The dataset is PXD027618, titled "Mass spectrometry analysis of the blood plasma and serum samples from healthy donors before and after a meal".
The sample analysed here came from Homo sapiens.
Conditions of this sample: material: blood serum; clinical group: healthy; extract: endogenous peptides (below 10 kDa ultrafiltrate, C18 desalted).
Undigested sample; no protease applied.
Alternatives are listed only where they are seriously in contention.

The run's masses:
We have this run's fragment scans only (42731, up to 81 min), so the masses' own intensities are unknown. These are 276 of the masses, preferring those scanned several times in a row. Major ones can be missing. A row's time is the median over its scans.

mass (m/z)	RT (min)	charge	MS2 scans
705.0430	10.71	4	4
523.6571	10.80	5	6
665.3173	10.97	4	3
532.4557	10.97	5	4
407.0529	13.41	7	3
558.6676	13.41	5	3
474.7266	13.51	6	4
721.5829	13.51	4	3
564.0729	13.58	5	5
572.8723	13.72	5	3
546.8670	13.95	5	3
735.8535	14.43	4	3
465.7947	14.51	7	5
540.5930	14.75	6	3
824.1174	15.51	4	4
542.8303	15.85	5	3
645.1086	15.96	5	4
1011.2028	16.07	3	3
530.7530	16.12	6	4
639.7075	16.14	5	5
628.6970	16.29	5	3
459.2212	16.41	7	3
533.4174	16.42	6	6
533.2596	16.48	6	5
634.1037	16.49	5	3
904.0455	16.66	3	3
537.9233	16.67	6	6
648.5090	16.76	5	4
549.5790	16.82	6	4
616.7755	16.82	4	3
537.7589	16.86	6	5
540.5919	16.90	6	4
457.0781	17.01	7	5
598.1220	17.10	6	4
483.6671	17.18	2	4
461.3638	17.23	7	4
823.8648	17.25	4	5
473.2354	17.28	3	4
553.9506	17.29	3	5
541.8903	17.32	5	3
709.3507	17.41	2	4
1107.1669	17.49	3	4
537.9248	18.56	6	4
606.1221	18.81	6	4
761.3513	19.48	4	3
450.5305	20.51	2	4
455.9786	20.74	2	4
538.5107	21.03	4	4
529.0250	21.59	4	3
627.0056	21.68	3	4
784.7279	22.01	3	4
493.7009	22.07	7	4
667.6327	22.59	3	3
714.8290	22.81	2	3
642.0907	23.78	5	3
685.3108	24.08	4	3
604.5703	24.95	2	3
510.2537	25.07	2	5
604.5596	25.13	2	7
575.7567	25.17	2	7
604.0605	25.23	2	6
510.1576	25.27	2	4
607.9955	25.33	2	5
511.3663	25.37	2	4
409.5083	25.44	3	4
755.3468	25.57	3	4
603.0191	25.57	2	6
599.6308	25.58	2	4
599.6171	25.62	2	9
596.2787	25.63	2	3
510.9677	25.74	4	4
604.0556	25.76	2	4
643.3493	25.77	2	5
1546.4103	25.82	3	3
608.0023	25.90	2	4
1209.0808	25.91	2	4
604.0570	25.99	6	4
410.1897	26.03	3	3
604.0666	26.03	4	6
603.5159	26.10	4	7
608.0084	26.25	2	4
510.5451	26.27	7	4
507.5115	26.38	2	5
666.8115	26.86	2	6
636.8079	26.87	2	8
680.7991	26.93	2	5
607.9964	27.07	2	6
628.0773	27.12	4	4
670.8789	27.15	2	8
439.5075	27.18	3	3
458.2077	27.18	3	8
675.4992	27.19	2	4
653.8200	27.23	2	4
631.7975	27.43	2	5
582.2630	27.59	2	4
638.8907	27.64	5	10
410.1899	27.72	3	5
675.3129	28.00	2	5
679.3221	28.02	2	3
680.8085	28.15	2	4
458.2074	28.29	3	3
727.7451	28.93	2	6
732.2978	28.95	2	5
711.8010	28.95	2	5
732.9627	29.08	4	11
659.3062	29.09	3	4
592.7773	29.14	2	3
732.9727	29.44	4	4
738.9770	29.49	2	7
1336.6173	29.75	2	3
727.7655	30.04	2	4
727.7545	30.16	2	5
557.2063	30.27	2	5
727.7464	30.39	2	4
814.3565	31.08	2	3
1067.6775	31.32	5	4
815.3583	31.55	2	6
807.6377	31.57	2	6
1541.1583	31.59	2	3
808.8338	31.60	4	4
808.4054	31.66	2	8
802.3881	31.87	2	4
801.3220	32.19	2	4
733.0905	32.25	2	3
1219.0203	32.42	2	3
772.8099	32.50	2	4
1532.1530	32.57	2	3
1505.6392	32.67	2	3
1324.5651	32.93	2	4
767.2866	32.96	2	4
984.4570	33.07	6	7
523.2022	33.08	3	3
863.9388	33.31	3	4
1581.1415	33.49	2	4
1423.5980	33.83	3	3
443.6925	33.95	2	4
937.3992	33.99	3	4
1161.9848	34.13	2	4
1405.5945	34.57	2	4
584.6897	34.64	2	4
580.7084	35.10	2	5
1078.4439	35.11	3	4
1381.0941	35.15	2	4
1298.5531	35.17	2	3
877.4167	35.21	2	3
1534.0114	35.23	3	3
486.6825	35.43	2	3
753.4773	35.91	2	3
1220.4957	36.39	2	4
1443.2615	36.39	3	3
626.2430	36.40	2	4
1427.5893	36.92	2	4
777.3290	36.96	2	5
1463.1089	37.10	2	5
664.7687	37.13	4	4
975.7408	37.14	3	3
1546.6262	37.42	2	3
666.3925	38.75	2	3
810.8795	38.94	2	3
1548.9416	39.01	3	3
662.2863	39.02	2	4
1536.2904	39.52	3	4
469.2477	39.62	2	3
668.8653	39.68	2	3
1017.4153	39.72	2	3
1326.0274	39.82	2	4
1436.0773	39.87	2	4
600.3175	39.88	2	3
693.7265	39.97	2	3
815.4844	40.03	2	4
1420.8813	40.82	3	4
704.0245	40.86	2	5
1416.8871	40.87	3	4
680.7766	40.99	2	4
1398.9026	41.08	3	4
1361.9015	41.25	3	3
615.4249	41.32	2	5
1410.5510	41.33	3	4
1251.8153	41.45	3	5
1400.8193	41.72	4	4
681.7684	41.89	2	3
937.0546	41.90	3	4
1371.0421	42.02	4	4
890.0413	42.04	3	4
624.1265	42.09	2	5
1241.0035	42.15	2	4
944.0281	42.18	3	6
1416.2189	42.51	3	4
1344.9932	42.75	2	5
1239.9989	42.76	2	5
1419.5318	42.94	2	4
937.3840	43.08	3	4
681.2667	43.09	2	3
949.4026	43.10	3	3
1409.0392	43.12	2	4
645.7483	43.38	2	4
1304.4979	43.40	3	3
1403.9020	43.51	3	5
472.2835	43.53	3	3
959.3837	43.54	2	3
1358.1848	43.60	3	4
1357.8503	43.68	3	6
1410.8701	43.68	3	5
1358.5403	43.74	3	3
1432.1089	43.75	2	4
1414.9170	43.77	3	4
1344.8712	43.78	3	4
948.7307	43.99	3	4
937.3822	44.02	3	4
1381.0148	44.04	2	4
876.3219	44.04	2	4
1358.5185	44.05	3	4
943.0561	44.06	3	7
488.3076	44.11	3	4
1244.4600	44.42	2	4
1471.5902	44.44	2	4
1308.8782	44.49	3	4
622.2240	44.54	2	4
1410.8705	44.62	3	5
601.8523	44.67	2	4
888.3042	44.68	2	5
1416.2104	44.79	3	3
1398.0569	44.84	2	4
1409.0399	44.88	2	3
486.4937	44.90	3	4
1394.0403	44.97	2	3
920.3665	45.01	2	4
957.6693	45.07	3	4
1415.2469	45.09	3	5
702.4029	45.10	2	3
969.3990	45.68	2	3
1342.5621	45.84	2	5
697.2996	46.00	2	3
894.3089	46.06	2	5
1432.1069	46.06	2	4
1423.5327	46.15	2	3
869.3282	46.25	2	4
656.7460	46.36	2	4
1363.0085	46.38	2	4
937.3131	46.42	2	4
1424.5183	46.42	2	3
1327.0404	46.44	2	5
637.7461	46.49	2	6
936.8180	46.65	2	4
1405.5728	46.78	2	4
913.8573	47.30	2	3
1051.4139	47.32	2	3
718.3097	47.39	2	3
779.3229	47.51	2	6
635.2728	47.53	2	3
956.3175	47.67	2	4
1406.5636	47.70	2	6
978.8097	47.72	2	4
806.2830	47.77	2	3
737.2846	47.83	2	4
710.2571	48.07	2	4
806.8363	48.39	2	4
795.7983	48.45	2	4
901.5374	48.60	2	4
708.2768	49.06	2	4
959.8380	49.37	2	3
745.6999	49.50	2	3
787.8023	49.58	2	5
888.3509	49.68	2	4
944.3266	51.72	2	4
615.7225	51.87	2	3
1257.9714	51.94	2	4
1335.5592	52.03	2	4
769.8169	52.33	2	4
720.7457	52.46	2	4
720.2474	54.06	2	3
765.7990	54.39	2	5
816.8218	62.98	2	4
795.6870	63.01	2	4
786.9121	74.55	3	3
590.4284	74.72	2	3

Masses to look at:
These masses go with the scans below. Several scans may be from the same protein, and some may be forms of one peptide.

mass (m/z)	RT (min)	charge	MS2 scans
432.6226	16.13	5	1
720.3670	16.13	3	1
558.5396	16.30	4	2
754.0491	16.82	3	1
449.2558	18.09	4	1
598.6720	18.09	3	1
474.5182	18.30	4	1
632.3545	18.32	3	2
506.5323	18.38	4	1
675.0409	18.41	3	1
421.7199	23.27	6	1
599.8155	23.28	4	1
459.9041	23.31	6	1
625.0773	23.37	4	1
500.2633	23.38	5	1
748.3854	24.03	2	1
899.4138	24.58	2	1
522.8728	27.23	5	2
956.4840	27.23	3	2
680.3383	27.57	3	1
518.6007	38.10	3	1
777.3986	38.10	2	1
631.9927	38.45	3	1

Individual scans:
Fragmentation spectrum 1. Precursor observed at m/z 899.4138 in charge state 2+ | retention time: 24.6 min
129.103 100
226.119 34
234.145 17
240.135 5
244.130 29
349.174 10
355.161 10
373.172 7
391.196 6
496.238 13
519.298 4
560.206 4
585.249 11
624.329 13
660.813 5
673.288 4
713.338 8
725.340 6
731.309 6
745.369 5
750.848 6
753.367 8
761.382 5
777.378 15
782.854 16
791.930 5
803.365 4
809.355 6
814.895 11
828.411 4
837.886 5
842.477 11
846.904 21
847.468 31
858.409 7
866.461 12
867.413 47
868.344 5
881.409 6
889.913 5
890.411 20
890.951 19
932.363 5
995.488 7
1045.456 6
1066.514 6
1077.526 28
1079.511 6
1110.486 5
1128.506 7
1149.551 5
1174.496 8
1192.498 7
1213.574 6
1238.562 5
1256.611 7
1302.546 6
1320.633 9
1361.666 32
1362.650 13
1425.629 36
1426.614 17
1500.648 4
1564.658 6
What it could be:
* (ac)-SDKPDM(ox)AEIEKFDKS [confident]
Annotation: parent-CH4SO^2+ 867.41, y12 1425.63, b14^2+ 846.90, parent-H2O^2+ 890.41, y2 234.15, b13^2+ 782.85, y13^2+ 777.38, y5 624.33, y4 496.24, y7 866.46, b5 585.25, b3-H2O 355.16, y3 349.17, y12^2+ 713.34, b10 1174.50, y6 753.37, y8 995.49, b3 373.17, b12^2+ 725.34, y10 1213.57, b13 1564.66, b9 1045.46, int. KFD 391.20, b8 932.36, b10-CH4SO 1110.49, b14-H2O^2+ 837.89, int. PDM(ox)AEI 673.29

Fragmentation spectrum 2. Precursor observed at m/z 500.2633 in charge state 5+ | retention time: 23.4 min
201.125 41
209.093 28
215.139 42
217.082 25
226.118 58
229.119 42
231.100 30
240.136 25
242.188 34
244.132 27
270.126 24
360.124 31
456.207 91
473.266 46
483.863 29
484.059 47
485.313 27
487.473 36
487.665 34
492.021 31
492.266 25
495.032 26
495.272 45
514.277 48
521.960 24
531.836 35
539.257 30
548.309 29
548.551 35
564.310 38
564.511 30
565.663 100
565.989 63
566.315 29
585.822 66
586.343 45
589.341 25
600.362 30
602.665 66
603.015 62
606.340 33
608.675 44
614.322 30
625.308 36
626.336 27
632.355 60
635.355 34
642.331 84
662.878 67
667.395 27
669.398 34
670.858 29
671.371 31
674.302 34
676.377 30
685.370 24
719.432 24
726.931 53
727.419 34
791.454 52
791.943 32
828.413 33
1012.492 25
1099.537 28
What it could be:
* DKPDM(ox)AEIEKFDKSKLKKTET [confident]
Annotation: y14^3+ 565.66, b4 456.21, y11^2+ 662.88, y16^3+ 632.36, b2-H2O 226.12, y12^2+ 726.93, y13^2+ 791.45, y15^3+ 608.68, y9^2+ 531.84, y5 606.34, int. PDM(ox) 360.12, y2-H2O 231.10, b2 244.13, y10^2+ 589.34, y6 719.43
Further peaks fit a co-eluting peptide: GVIKSPSWQRPNQ/3 at m/z 499.60, with b5 485.31, y4 514.28, y5 642.33, b7 669.40, y6 828.41, y8 1012.49, y9 1099.54

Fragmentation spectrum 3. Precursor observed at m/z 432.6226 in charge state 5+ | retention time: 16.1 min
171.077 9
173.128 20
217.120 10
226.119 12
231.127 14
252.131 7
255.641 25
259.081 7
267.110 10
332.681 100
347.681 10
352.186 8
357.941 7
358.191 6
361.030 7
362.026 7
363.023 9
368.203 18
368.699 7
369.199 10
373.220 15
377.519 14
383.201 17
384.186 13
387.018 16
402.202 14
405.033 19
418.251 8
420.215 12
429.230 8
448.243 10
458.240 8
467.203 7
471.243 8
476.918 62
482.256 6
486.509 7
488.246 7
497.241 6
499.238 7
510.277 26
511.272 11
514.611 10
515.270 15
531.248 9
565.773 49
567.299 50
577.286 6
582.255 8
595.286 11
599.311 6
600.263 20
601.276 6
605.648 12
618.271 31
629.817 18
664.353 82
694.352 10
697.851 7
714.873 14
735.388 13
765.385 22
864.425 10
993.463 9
What it could be:
* TDKGESLGIKHEEAPGHRPT [confident]
Annotation: y6^2+ 332.68, y6 664.35, y13^3+ 476.92, y5 567.30, y10^2+ 565.77, b6 618.27, y4 510.28, y4^2+ 255.64, b6-H2O 600.26, y7^2+ 368.20, y11^2+ 629.82, y3 373.22, b4 402.20, y13^2+ 714.87, y10^3+ 377.52, b4-H2O 384.19, y7 735.39, int. APG 226.12, y11^3+ 420.22, y17^3+ 605.65, int. HE 267.11, y14^3+ 514.61, int. PGHR 448.24, y2 217.12, y8 864.43, y9 993.46, b5 531.25, y9^2+ 497.24

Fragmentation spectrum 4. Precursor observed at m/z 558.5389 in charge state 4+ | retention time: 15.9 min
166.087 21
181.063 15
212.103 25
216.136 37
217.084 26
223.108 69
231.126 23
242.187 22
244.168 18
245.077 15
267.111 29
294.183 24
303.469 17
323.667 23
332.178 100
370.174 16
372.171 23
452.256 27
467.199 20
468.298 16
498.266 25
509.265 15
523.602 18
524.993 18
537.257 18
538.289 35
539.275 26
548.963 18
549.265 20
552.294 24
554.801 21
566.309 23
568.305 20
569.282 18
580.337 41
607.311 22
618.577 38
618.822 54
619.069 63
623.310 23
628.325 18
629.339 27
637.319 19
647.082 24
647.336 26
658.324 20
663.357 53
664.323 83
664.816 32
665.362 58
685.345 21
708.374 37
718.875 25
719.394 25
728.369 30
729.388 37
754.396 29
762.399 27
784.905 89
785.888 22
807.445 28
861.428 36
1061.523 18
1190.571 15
What it could be:
* IKHEEAPGHRPTTNPNASKF [fairly confident]
Annotation: y6^2+ 332.18, b14^2+ 784.91, y6 663.36, b6 708.37, y8-NH3 861.43, y4 452.26, y14^2+ 762.40, b13-H2O^2+ 718.88, int. PNASK 498.27, y2 294.18, y6-NH3^2+ 323.67, b2 242.19, y12^2+ 685.35, y1 166.09, y5-NH3 549.27, b5 637.32, b14^3+ 523.60, int. PNAS 370.17

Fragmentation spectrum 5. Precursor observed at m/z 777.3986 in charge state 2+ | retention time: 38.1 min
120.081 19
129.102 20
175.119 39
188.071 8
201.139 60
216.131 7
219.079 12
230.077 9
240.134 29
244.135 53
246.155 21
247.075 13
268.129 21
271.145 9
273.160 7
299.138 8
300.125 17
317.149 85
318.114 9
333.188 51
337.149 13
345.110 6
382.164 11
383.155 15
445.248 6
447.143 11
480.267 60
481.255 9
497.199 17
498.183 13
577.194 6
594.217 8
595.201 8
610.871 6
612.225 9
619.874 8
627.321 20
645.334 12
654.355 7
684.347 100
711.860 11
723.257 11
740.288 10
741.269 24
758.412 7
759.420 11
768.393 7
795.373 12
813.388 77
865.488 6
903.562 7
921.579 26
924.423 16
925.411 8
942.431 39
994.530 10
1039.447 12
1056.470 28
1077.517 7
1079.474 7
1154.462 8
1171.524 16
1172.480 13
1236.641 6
What it could be:
* DMAEIEKFDKSKL [fairly confident]
Annotation: imm F 120.08, b2 247.08, a2 219.08, b12^2+ 711.86, b3 318.11, parent-H2O^2+ 768.39, y11^2+ 654.36, b9 1079.47

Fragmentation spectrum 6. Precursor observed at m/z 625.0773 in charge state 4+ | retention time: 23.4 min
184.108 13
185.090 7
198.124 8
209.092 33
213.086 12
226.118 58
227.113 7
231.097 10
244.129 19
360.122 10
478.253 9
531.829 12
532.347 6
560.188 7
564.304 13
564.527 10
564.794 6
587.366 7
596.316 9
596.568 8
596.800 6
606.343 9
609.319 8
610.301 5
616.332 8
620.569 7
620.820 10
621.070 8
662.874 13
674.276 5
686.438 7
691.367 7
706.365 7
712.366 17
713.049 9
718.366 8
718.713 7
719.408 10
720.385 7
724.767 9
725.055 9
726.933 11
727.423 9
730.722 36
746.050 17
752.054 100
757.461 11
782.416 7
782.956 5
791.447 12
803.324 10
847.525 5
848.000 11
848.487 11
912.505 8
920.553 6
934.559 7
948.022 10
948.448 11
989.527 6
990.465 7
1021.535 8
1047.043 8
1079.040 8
Same neutral mass as scan 2, at another charge and at about the same time. The peaks in common include scan 2's b2, y5, y9^2+, y11^2+, y12^2+ and y13^2+.
What it could be:
* DKPDM(ox)AEIEKFDKSKLKKTET [confident]
Annotation: y19^3+ 752.05, b2-H2O 226.12, b2 244.13, y11^2+ 662.87, y13^2+ 791.45, y9^2+ 531.83, int. PD 213.09, y12^2+ 726.93, y14^2+ 848.00, y16^2+ 948.02, y2-H2O 231.10, parent-NH3^4+ 620.82, int. PDM(ox) 360.12, b7 803.32, y20^4+ 596.32, y5 606.34, y4 478.25, y18^2+ 1079.04, y20^4+ isotope 596.57, y17^2+ 1021.54, y15^2+ 912.51, parent-NH3^4+ isotope 621.07, y8 934.56, parent-H2O^4+ 620.57, int. PD-CO 185.09, y7 847.53, b6 674.28

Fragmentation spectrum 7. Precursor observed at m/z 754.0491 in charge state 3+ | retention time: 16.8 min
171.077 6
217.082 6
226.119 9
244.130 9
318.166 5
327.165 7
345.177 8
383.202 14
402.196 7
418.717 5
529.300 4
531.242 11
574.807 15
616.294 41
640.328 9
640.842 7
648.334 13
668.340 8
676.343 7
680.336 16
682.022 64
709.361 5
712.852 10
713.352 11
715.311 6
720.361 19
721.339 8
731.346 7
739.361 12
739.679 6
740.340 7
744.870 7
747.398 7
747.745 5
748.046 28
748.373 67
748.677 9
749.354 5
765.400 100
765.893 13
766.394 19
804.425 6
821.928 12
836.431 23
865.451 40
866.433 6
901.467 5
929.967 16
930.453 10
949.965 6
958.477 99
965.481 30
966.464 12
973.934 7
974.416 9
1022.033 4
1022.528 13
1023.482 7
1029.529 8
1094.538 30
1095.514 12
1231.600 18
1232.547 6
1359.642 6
Against scan 3, the neutral mass is about 101.05 Da heavier. Shared peaks include that scan's b4 and b5. Shifted by that mass, divided by the ion's charge: scan 3's y2 to 318.17 (y3 here), y5 to 668.34 (y6 here), y6 to 765.40 (y7 here), y6^2+ to 383.20 (y7^2+ here), y7 to 836.43 (y8 here).
What it could be:
* TDKGESLGIKHEEAPGHRPTT [confident]
Annotation: y7 765.40, y18^2+ 958.48, b14^2+ 748.37, y19^3+ 682.02, y11^2+ 616.29, y16^2+ 865.45, y9 965.48, y10 1094.54, parent-H2O^3+ 748.05, y8 836.43, y20^3+ 720.36, y11 1231.60, y17^2+ 929.97, y12^2+ 680.34, b11-H2O^2+ 574.81, y7^2+ 383.20, y19^2+ 1022.53, b12^2+ 648.33, b14-H2O^2+ 739.36, y15^2+ 821.93, b7-H2O 713.35, b5 531.24, b13^2+ 712.85, int. APG 226.12, int. DK 244.13, y6 668.34, b3 345.18, b4 402.20, b7 731.35, b3-H2O 327.17, y7-H2O 747.40, y18-NH3^2+ 949.97, b2 217.08, y8^2+ 418.72, y3 318.17, b9 901.47

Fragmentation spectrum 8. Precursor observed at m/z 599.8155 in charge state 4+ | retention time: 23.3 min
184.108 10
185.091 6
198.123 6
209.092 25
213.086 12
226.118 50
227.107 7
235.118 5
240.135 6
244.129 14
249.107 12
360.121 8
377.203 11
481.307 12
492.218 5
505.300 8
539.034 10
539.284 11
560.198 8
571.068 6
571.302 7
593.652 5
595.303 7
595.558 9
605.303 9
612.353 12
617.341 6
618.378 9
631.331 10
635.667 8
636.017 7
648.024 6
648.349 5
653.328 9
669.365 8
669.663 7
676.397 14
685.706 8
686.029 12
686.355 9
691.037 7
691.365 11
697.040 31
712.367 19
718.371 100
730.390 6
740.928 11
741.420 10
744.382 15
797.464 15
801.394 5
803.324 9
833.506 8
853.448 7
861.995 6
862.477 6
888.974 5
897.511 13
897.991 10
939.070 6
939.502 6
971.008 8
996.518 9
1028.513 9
Compared with scan 6, the neutral mass is about 101.05 Da lighter. Shared peaks include scan 6's b2 and b7. Shifted by that mass, divided by the ion's charge: that scan's y4 to 377.20 (y3 here), y5 to 505.30 (y4 here), y8 to 833.51 (y7 here), y9^2+ to 481.31 (y8^2+ here), y11^2+ to 612.35 (y10^2+ here).
What it could be:
* DKPDM(ox)AEIEKFDKSKLKKTE [confident]
Annotation: y18^3+ 718.37, b2-H2O 226.12, y13^2+ 797.46, y11^2+ 676.40, b2 244.13, y15^2+ 897.51, y8^2+ 481.31, y17^3+ 686.03, y2 249.11, int. PD 213.09, y10^2+ 612.35, y18^4+ isotope 539.28, y3 377.20, y12^2+ 740.93, b16^3+ 631.33, y18^4+ 539.03, y5 618.38, parent-NH3^4+ 595.56, b7 803.32, y16^2+ 971.01, y7 833.51, int. PDM(ox)AE 560.20, int. PDM(ox) 360.12, y4 505.30, parent-H2O^4+ 595.30, b2-NH3 227.11, int. PD-CO 185.09, y14^2+ 862.00, y15-NH3^2+ 888.97

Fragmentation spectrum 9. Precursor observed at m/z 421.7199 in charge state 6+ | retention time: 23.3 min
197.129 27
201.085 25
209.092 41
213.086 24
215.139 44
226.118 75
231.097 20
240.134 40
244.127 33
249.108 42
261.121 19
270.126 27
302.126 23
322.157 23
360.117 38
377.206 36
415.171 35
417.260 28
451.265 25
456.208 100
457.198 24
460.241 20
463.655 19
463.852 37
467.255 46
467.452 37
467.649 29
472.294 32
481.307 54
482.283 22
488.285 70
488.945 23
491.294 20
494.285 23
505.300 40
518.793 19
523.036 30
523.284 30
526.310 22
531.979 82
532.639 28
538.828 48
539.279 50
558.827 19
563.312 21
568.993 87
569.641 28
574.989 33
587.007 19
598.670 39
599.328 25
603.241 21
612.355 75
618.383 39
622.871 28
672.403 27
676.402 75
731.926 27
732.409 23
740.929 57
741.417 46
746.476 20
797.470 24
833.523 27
Relative to scan 8, this peptide measures about 129.04 Da heavier. The peaks in common include that scan's y4, y5, y7, y8^2+, y10^2+, y11^2+, y12^2+ and y13^2+.
What it could be:
* (ac)-SDKPDM(ox)AEIEKFDKSKLKKTE [confident]
Annotation: int. DKPD 456.21, y13^3+ 531.98, y10^2+ 612.36, y11^2+ 676.40, y12^2+ 740.93, y8^2+ 481.31, y9^2+ 538.83, y2 249.11, y4 505.30, y5 618.38, y15^3+ 598.67, y3 377.21, y14^3+ 574.99, y8-H2O^2+ 472.29, y7^2+ 417.26, y7 833.52, y12-H2O^2+ 731.93, y11^3+ 451.27, y13^2+ 797.47, y12^3+ 494.29, y12-NH3^2+ 732.41, y6 746.48, y2-H2O 231.10

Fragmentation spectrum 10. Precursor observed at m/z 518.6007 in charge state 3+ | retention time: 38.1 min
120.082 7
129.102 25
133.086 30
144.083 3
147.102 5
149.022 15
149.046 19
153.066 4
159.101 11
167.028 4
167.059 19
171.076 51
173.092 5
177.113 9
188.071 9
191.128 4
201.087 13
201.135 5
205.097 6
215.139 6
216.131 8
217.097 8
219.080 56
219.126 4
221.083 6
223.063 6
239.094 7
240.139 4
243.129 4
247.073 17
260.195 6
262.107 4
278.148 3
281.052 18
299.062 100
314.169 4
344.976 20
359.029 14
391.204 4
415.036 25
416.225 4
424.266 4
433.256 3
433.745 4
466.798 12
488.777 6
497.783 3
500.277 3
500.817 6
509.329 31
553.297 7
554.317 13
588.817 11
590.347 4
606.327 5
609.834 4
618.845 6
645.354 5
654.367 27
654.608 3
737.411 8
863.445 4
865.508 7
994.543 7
What it could be:
* DMAEIEKFDKSKL [confident]
Annotation: a2 219.08, y11^2+ 654.37, b2 247.07, y9^2+ 554.32, y6 737.41, imm F 120.08, y8 994.54, y7 865.51, y8-H2O^2+ 488.78, y2 260.20, y10^2+ 618.85, y11-H2O^2+ 645.35, int. AEI 314.17, y5 590.35, y10-H2O^2+ 609.83, y7^2+ 433.26, y8^2+ 497.78

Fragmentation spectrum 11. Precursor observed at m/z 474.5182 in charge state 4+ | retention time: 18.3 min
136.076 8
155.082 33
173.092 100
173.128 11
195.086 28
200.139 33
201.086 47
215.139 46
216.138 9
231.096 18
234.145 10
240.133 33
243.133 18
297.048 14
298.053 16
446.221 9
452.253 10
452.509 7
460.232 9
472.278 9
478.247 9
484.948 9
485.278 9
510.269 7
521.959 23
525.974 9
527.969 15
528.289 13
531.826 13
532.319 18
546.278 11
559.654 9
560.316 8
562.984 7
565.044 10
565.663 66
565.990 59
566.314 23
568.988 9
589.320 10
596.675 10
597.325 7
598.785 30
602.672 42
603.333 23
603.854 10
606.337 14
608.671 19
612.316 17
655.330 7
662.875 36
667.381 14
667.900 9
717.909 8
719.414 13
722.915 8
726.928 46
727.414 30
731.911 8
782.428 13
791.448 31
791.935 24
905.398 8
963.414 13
Against scan 6, the neutral mass is about 602.24 Da lighter. Shared peaks include that scan's y4, y5, y9^2+, y11^2+, y12^2+ and y13^2+. Shifted by that mass: scan 6's b7 to 201.09 (b2 here).
What it could be:
* AEIEKFDKSKLKKTET [confident]
Annotation: a2 173.09, y14^3+ 565.66, b2 201.09, y12^2+ 726.93, y11^2+ 662.88, y13^2+ 791.45, y15^3+ 608.67, y2-H2O 231.10, y13^3+ 527.97, y5 606.34, y9^2+ 531.83, y13-H2O^2+ 782.43, y5-NH3 589.32, y4 478.25, y12^3+ isotope 485.28, y12^3+ 484.95, y4-H2O 460.23, y12-H2O^2+ 717.91

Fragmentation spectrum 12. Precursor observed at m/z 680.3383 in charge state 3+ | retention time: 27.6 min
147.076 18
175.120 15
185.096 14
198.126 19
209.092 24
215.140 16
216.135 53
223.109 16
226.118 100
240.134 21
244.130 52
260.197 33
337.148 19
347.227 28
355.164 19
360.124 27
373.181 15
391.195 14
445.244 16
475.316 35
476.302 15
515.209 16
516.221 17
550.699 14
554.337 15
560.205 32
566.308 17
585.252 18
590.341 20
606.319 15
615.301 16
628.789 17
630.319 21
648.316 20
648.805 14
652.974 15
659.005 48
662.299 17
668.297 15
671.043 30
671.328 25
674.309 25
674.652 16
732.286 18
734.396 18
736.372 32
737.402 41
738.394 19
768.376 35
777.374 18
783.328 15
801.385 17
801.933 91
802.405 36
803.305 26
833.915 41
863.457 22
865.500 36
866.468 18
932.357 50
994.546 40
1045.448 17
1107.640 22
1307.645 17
Relative to scan 1, this peptide measures about 241.18 Da heavier. The peaks in common include scan 1's b5, b8 and b9. Shifted by that mass: scan 1's y2 to 475.32 (y4 here), y3 to 590.34 (y5 here), y4 to 737.40 (y6 here), y5 to 865.50 (y7 here), y6 to 994.55 (y8 here).
What it could be:
* (ac)-SDKPDM(ox)AEIEKFDKSKL [confident]
Annotation: b8 932.36, parent-CH4SO^3+ 659.01, y6 737.40, y14^2+ 833.92, y8 994.55, y7 865.50, y4 475.32, y2 260.20, y3 347.23, b7 803.31, y9 1107.64, y5 590.34, b3-H2O 355.16, b5 585.25, b6 732.29, b9 1045.45, parent-NH3^3+ 674.65, int. KFD 391.20

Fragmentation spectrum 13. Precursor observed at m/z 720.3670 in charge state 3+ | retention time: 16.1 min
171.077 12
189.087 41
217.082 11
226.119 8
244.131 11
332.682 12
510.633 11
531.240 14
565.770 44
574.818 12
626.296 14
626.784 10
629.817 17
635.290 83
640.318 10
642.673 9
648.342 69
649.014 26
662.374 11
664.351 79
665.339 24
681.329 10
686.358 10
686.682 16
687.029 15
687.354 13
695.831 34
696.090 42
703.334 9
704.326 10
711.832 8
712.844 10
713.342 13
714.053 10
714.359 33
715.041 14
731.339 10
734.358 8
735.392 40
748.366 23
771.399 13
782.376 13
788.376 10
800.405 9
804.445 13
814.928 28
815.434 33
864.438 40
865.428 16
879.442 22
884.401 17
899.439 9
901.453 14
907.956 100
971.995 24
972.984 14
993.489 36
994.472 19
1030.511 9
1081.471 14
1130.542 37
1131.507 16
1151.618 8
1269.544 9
Same neutral mass as scan 3, at another charge and at about the same time. The peaks in common include that scan's b5, y6, y6^2+, y7, y8, y10^2+ and y11^2+.
What it could be:
* TDKGESLGIKHEEAPGHRPT [confident]
Annotation: y17^2+ 907.96, y6 664.35, b12^2+ 648.34, y10^2+ 565.77, a2 189.09, y8 864.44, y7 735.39, y10 1130.54, y9 993.49, y15^2+ isotope 815.43, parent-H2O^3+ 714.36, y15^2+ 814.93, b18^2+ 972.00, b14^2+ 748.37, y16^2+ 879.44, y11^2+ 629.82, y19^3+ 686.68, b9 901.45, b5 531.24, y14^2+ 771.40, b7-H2O 713.34, b11-H2O^2+ 574.82, y6^2+ 332.68, int. DK 244.13, b2 217.08, y12^2+ 686.36, b13^2+ 712.84, b8 788.38, y17-NH3^2+ 899.44, int. APG 226.12

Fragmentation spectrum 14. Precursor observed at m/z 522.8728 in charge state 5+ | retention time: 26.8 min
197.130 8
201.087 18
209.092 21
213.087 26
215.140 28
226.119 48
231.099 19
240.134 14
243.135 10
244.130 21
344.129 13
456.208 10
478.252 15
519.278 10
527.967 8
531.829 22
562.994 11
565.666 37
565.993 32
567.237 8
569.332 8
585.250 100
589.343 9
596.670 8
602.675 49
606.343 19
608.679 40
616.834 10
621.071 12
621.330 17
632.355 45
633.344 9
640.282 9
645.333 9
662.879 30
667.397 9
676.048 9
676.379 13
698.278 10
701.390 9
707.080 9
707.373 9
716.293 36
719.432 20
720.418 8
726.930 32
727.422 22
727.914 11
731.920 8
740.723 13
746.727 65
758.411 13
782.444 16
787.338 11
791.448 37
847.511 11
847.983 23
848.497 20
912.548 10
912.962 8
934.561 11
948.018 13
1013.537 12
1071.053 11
Against scan 11, this peptide measures about 715.28 Da heavier. The peaks in common include scan 11's y5, y9^2+, y11^2+, y12^2+, y13^2+, y13^3+, y14^3+ and y15^3+.
What it could be:
* (ac)-SDKPDMAEIEKFDKSKLKKTET [confident]
Annotation: b5 585.25, y19^3+ 746.73, y16^3+ 632.36, y15^3+ 608.68, y14^3+ 565.67, y13^2+ 791.45, b6 716.29, y12^2+ 726.93, y11^2+ 662.88, int. EI-CO 215.14, int. PD 213.09, y14^2+ 847.98, y9^2+ 531.83, int. DK 244.13, y6 719.43, y2-H2O 231.10, y5 606.34, int. AE 201.09, y13-H2O^2+ 782.44, y4 478.25, y16^2+ 948.02, int. PDM 344.13, y17^3+ isotope 676.38, y17^2+ 1013.54, y8 934.56, b7 787.34, y7 847.51, y18^2+ 1071.05, b6-H2O 698.28, int. EI 243.14, parent-H2O^5+ 519.28, int. DKPD 456.21, y10^2+ 589.34, y17^3+ 676.05, y13^3+ 527.97, b5-H2O 567.24

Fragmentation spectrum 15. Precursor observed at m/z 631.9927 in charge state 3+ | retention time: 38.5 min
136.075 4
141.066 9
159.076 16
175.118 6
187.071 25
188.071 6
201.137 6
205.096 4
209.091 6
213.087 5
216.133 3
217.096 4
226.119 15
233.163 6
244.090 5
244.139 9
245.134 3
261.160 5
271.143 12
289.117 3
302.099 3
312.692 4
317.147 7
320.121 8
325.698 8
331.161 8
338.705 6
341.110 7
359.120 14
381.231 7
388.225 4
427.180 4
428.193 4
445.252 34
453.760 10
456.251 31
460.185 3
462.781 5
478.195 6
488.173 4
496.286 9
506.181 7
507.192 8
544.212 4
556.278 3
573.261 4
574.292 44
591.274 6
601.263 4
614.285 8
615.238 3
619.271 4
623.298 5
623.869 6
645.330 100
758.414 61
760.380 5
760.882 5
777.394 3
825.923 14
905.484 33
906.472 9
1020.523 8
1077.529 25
What it could be:
* DKPDMAEIEKFDKSKL [tentative]
Annotation: b2-H2O 226.12, y14^2+ 825.92, y13^2+ 777.39, a2 216.13
Further peaks fit a co-eluting peptide: GEGDFLAEGGGVR/2 at m/z 632.30, with y1 175.12, b2 187.07, b4 359.12, y5 445.25, y6 574.29, b6 619.27, y7 645.33, y8 758.41, y9 905.48, y11 1077.53

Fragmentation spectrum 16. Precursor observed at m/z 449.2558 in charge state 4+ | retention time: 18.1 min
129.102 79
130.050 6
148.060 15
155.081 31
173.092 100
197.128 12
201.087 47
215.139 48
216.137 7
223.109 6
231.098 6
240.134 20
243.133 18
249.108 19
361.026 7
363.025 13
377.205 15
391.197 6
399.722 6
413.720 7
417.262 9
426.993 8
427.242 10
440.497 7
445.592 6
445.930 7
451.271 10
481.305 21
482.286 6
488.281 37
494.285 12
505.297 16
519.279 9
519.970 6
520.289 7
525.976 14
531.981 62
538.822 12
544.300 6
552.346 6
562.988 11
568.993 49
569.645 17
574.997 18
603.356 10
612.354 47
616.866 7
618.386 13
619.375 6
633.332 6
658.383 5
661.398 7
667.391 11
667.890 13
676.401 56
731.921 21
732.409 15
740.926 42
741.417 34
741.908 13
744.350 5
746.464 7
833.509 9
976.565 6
Relative to scan 11, this peptide measures about 101.05 Da lighter. Shared peaks include scan 11's b2. Moved by the same mass, divided by the ion's charge: that scan's y4 to 377.21 (y3 here), y5 to 505.30 (y4 here), y9^2+ to 481.31 (y8^2+ here), y11^2+ to 612.35 (y10^2+ here), y12^2+ to 676.40 (y11^2+ here).
What it could be:
* AEIEKFDKSKLKKTE [confident]
Annotation: a2 173.09, y13^3+ 531.98, y11^2+ 676.40, int. EI-CO 215.14, b2 201.09, y10^2+ 612.35, y12^2+ 740.93, y4-NH3 488.28, y12-H2O^2+ 731.92, y8^2+ 481.31, y2 249.11, y14^3+ 575.00, int. EI 243.13, y4 505.30, y12-NH3^2+ 732.41, y1 148.06, y3 377.21, y5 618.39, y11-NH3^2+ 667.89, y9^2+ 538.82, y12^3+ 494.29, y11-H2O^2+ 667.39, y11^3+ 451.27, y10-H2O^2+ 603.36, y7^2+ 417.26, y7 833.51, y6 746.46, y2-H2O 231.10, y1-H2O 130.05, int. KFD 391.20

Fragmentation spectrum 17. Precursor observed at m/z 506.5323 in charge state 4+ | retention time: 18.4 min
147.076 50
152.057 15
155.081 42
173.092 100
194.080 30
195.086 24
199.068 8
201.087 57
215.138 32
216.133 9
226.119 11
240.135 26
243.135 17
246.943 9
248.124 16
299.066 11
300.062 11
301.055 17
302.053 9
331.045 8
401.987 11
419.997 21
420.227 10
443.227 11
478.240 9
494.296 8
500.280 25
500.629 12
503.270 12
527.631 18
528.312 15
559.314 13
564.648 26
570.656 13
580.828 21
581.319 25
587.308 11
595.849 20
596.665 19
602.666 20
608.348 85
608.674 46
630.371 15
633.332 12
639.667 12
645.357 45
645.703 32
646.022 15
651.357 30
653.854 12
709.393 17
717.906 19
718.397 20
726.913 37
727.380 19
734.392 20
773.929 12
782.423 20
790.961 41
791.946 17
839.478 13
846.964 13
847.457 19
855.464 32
Against scan 11, this peptide measures about 128.06 Da heavier. The peaks in common include that scan's b2. Moved by the same mass, divided by the ion's charge: that scan's y5 to 734.39 (y6 here), y9^2+ to 595.85 (y10^2+ here), y11^2+ to 726.91 (y12^2+ here), y12^2+ to 790.96 (y13^2+ here), y12^3+ to 527.63 (y13^3+ here).
What it could be:
* AEIEKFDKSKLKKTETQ [confident]
Annotation: a2 173.09, y15^3+ 608.35, b2 201.09, y1 147.08, b11^2+ 645.36, y13^2+ 790.96, y12^2+ 726.91, int. EI-CO 215.14, y14^2+ 855.46, y16^3+ 651.36, y10^2+ 595.85, y6 734.39, y12-NH3^2+ 718.40, y12-H2O^2+ 717.91, y13^3+ 527.63, int. EI 243.14, b12^2+ 709.39, y2 248.12, y14^3+ 570.66, y14-NH3^2+ 846.96, int. KS 216.13

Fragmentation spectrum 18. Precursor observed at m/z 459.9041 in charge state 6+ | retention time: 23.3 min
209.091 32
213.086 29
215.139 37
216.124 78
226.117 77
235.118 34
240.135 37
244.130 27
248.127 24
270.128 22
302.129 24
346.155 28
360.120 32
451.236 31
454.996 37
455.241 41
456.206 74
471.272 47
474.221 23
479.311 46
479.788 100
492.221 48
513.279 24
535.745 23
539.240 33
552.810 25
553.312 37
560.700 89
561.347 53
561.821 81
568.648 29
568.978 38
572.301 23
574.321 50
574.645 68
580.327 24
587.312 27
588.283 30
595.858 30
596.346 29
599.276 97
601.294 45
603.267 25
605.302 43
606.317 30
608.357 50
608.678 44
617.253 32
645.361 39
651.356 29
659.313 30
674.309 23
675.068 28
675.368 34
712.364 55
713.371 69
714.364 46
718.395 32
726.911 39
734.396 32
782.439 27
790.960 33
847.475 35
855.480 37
Against scan 9, this peptide measures about 229.11 Da heavier. Moved by the same mass, divided by the ion's charge: scan 9's y3 to 606.32 (y5 here), y4 to 734.40 (y6 here), y5 to 847.48 (y7 here), y8^2+ to 595.86 (y10^2+ here), y10^2+ to 726.91 (y12^2+ here).
What it could be:
* (ac)-SDKPDM(ox)AEIEKFDKSKLKKTETQ [fairly confident]
Annotation: y8-NH3^2+ 479.79, y15^3+ 608.36, y12^2+ 726.91, y14^2+ 855.48, y7 847.48, y13^2+ 790.96, y6 734.40, y12-NH3^2+ 718.40, y5 606.32, y10^2+ 595.86, y16^3+ 651.36, y13-NH3^2+ 782.44, y2 248.13

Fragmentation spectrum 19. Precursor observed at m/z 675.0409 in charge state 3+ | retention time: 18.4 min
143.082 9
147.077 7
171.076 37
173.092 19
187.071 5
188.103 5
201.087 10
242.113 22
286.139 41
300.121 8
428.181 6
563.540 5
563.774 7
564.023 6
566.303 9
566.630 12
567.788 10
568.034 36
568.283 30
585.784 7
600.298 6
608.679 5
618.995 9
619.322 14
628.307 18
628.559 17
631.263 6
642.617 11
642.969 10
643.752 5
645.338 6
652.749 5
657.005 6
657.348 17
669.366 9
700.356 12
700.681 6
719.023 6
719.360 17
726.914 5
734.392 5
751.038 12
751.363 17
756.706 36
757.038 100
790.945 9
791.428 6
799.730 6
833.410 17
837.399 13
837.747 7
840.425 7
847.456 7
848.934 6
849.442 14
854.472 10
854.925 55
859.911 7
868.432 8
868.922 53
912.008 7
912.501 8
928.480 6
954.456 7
The same neutral mass as scan 17, at another charge and at about the same time. Recurring here: that scan's b2, y1, y6, y12^2+ and y13^2+.
What it could be:
* AEIEKFDKSKLKKTETQ [fairly confident]
Annotation: a2 173.09, b7 833.41, b6-H2O 700.36, b2 201.09, parent-NH3^3+ 669.37, y13^2+ 790.95, y1 147.08, y15^2+ 912.01, y6 734.39, y12^2+ 726.91

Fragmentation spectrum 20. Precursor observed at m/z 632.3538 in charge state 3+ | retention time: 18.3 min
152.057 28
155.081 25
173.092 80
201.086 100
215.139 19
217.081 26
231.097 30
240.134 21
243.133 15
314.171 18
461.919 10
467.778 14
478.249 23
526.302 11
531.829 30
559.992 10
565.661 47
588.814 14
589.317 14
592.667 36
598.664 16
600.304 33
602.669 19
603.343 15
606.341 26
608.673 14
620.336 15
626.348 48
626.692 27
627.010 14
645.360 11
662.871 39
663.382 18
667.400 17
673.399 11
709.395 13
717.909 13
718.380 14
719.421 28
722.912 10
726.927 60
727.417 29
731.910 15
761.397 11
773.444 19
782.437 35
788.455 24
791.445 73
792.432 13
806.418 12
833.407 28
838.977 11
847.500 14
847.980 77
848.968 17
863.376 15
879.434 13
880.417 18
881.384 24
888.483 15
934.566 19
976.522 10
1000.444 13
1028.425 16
Same neutral mass as scan 11, in a different charge state and at about the same time. The peaks in common include scan 11's y4, y5, y9^2+, y11^2+, y12^2+, y13^2+, y14^3+ and y15^3+.
What it could be:
* AEIEKFDKSKLKKTET [confident]
Annotation: b2 201.09, a2 173.09, y14^2+ 847.98, y13^2+ 791.45, y12^2+ 726.93, parent-H2O^3+ 626.35, y14^3+ 565.66, y11^2+ 662.87, y13-H2O^2+ 782.44, y2-H2O 231.10, y9^2+ 531.83, y6 719.42, b7 833.41, y5 606.34, y4 478.25, int. EI-CO 215.14, y8 934.57, b13^2+ 773.44, b3 314.17, b15^2+ 888.48, int. EI 243.13, y5-NH3 589.32, y15^3+ 608.67, b10^2+ 588.81, b6 718.38, y8^2+ 467.78, y12-H2O^2+ 717.91, b12^2+ 709.40, b11^2+ 645.36, y14-H2O^2+ 838.98

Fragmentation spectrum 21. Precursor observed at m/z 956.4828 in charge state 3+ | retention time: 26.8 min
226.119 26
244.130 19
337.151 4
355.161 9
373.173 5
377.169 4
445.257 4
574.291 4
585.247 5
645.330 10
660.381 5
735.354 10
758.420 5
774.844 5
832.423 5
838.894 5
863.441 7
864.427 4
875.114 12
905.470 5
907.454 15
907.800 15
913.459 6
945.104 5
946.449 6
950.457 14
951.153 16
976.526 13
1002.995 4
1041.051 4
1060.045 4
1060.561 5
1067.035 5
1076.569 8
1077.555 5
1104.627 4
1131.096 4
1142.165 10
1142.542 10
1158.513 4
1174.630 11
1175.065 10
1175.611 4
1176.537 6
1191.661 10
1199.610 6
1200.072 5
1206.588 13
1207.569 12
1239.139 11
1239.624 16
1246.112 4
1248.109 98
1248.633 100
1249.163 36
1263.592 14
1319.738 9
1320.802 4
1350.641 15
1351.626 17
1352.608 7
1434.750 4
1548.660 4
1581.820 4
Compared with scan 14, the neutral mass is about 257.10 Da heavier. The peaks in common include that scan's b5. Moved by the same mass: that scan's y4 to 735.35 (y6 here), y5 to 863.44 (y7 here), y6 to 976.53 (y8 here), y7 to 1104.63 (y9 here), y8 to 1191.66 (y10 here).
What it could be:
* (ac)-SDKPDMAEIEKFDKSKLKKTETQE [confident]
Annotation: y21^2+ 1248.11, y21-NH3^2+ 1239.62, parent-H2O^3+ 950.46, y8 976.53, y10-NH3 1174.63, y21-H2O^2+ 1239.14, y10 1191.66, y6 735.35, y11 1319.74, b3-H2O 355.16, y18^2+ 1076.57, y7 863.44, b16^2+ 946.45, y23^3+ 913.46, y20^2+ 1199.61, y11^2+ 660.38, b18^2+ 1067.04, b5 585.25, b14^2+ 838.89, b13^2+ 774.84, b3 373.17, y21^3+ 832.42, y13 1581.82, y12 1434.75, y9 1104.63, b19^2+ 1131.10, b17^2+ 1003.00, b13 1548.66, b21^2+ 1246.11, b10 1158.51, y3 377.17, y17^2+ 1041.05

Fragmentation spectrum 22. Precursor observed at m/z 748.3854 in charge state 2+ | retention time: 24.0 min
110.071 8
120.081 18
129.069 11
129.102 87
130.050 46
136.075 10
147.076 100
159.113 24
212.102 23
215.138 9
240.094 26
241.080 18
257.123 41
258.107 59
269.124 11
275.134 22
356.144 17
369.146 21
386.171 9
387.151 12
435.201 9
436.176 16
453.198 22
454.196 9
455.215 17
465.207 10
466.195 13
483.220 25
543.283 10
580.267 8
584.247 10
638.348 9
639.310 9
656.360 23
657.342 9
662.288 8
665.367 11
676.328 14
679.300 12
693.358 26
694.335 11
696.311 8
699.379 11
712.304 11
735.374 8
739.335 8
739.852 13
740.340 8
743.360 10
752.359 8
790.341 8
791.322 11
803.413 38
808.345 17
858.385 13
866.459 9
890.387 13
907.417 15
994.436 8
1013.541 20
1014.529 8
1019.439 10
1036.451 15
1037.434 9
What it could be:
* (pyro)-QEKNPLPSKETIE [leaning]
Annotation: y1-H2O 130.05, y7 803.41, b6 693.36, b4 483.22, y9 1013.54, b2 241.08, b6-NH3 676.33, b4-NH3 466.20, b4-H2O 465.21, b5 580.27

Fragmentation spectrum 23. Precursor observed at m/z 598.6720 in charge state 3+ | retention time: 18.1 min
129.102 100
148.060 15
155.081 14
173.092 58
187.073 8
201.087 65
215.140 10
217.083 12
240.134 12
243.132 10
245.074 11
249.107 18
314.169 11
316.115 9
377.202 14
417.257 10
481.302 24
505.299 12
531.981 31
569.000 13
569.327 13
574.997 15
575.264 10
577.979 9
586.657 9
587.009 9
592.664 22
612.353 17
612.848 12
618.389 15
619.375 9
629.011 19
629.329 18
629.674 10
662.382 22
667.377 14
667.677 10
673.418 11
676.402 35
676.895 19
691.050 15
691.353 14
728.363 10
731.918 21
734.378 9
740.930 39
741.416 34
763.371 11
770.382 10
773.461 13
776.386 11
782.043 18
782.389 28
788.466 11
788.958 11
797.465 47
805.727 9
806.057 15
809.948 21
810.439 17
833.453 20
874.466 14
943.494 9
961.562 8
The same neutral mass as scan 16, at another charge and at about the same time. Recurring here: scan 16's y4, y5, y7^2+, y8^2+, y10^2+, y11^2+, y12^2+ and y13^3+.
What it could be:
* AEIEKFDKSKLKKTE [confident]
Annotation: b2 201.09, a2 173.09, y13^2+ 797.47, y12^2+ 740.93, y11^2+ 676.40, y13^3+ 531.98, y8^2+ 481.30, parent-H2O^3+ 592.66, y12-H2O^2+ 731.92, y2 249.11, y10^2+ 612.35, y5 618.39, y1 148.06, y3 377.20, b13^2+ 773.46, y4 505.30, y13-NH3^2+ 788.96, y13-H2O^2+ 788.47, b3 314.17, y7^2+ 417.26, b8-H2O 943.49

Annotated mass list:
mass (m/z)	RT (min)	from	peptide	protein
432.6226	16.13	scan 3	TDKGESLGIKHEEAPGHRPT	CSRP1
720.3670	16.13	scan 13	TDKGESLGIKHEEAPGHRPT	CSRP1
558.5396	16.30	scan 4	IKHEEAPGHRPTTNPNASKF	CSRP1
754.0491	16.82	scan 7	TDKGESLGIKHEEAPGHRPTT	CSRP1
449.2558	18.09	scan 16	AEIEKFDKSKLKKTE	TMSB4X (or a close relative)
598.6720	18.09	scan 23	AEIEKFDKSKLKKTE	TMSB4X (or a close relative)
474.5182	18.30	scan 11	AEIEKFDKSKLKKTET	TMSB4X (or a close relative)
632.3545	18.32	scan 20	AEIEKFDKSKLKKTET	TMSB4X (or a close relative)
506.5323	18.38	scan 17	AEIEKFDKSKLKKTETQ	TMSB4X (or a close relative)
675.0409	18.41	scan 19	AEIEKFDKSKLKKTETQ	TMSB4X (or a close relative)
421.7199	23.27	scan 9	(ac)-SDKPDM(ox)AEIEKFDKSKLKKTE	TMSB4X
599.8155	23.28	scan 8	DKPDM(ox)AEIEKFDKSKLKKTE	TMSB4X
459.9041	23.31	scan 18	(ac)-SDKPDM(ox)AEIEKFDKSKLKKTETQ	TMSB4X
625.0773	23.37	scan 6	DKPDM(ox)AEIEKFDKSKLKKTET	TMSB4X
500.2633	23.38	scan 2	DKPDM(ox)AEIEKFDKSKLKKTET	TMSB4X
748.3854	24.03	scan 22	(pyro)-QEKNPLPSKETIE (uncertain)	TMSB4X, if the peptide is right
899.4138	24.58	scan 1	(ac)-SDKPDM(ox)AEIEKFDKS	TMSB4X
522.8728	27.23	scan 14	(ac)-SDKPDMAEIEKFDKSKLKKTET	TMSB4X
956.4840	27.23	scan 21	(ac)-SDKPDMAEIEKFDKSKLKKTETQE	TMSB4X
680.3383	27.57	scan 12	(ac)-SDKPDM(ox)AEIEKFDKSKL	TMSB4X
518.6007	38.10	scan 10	DMAEIEKFDKSKL	TMSB4X
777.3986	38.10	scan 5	DMAEIEKFDKSKL	TMSB4X
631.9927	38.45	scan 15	DKPDMAEIEKFDKSKL (uncertain)	TMSB4X, if the peptide is right

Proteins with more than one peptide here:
- Scans 1, 2, 5, 6, 8, 9, 10, 11, 12, 14, 16, 17, 18, 19, 20, 21 and 23: 12 peptides of Thymosin beta-4 (TMSB4X, P62328). These scans cover residues 2-25 of its 44 residues. 3 of the peptides could also come from a close relative. Scans 15 and 22 may belong here too.
- Scans 3, 4, 7 and 13: 3 peptides of Cysteine and glycine-rich protein 1 (CSRP1, P21291). These scans cover residues 82-109 of its 193 residues.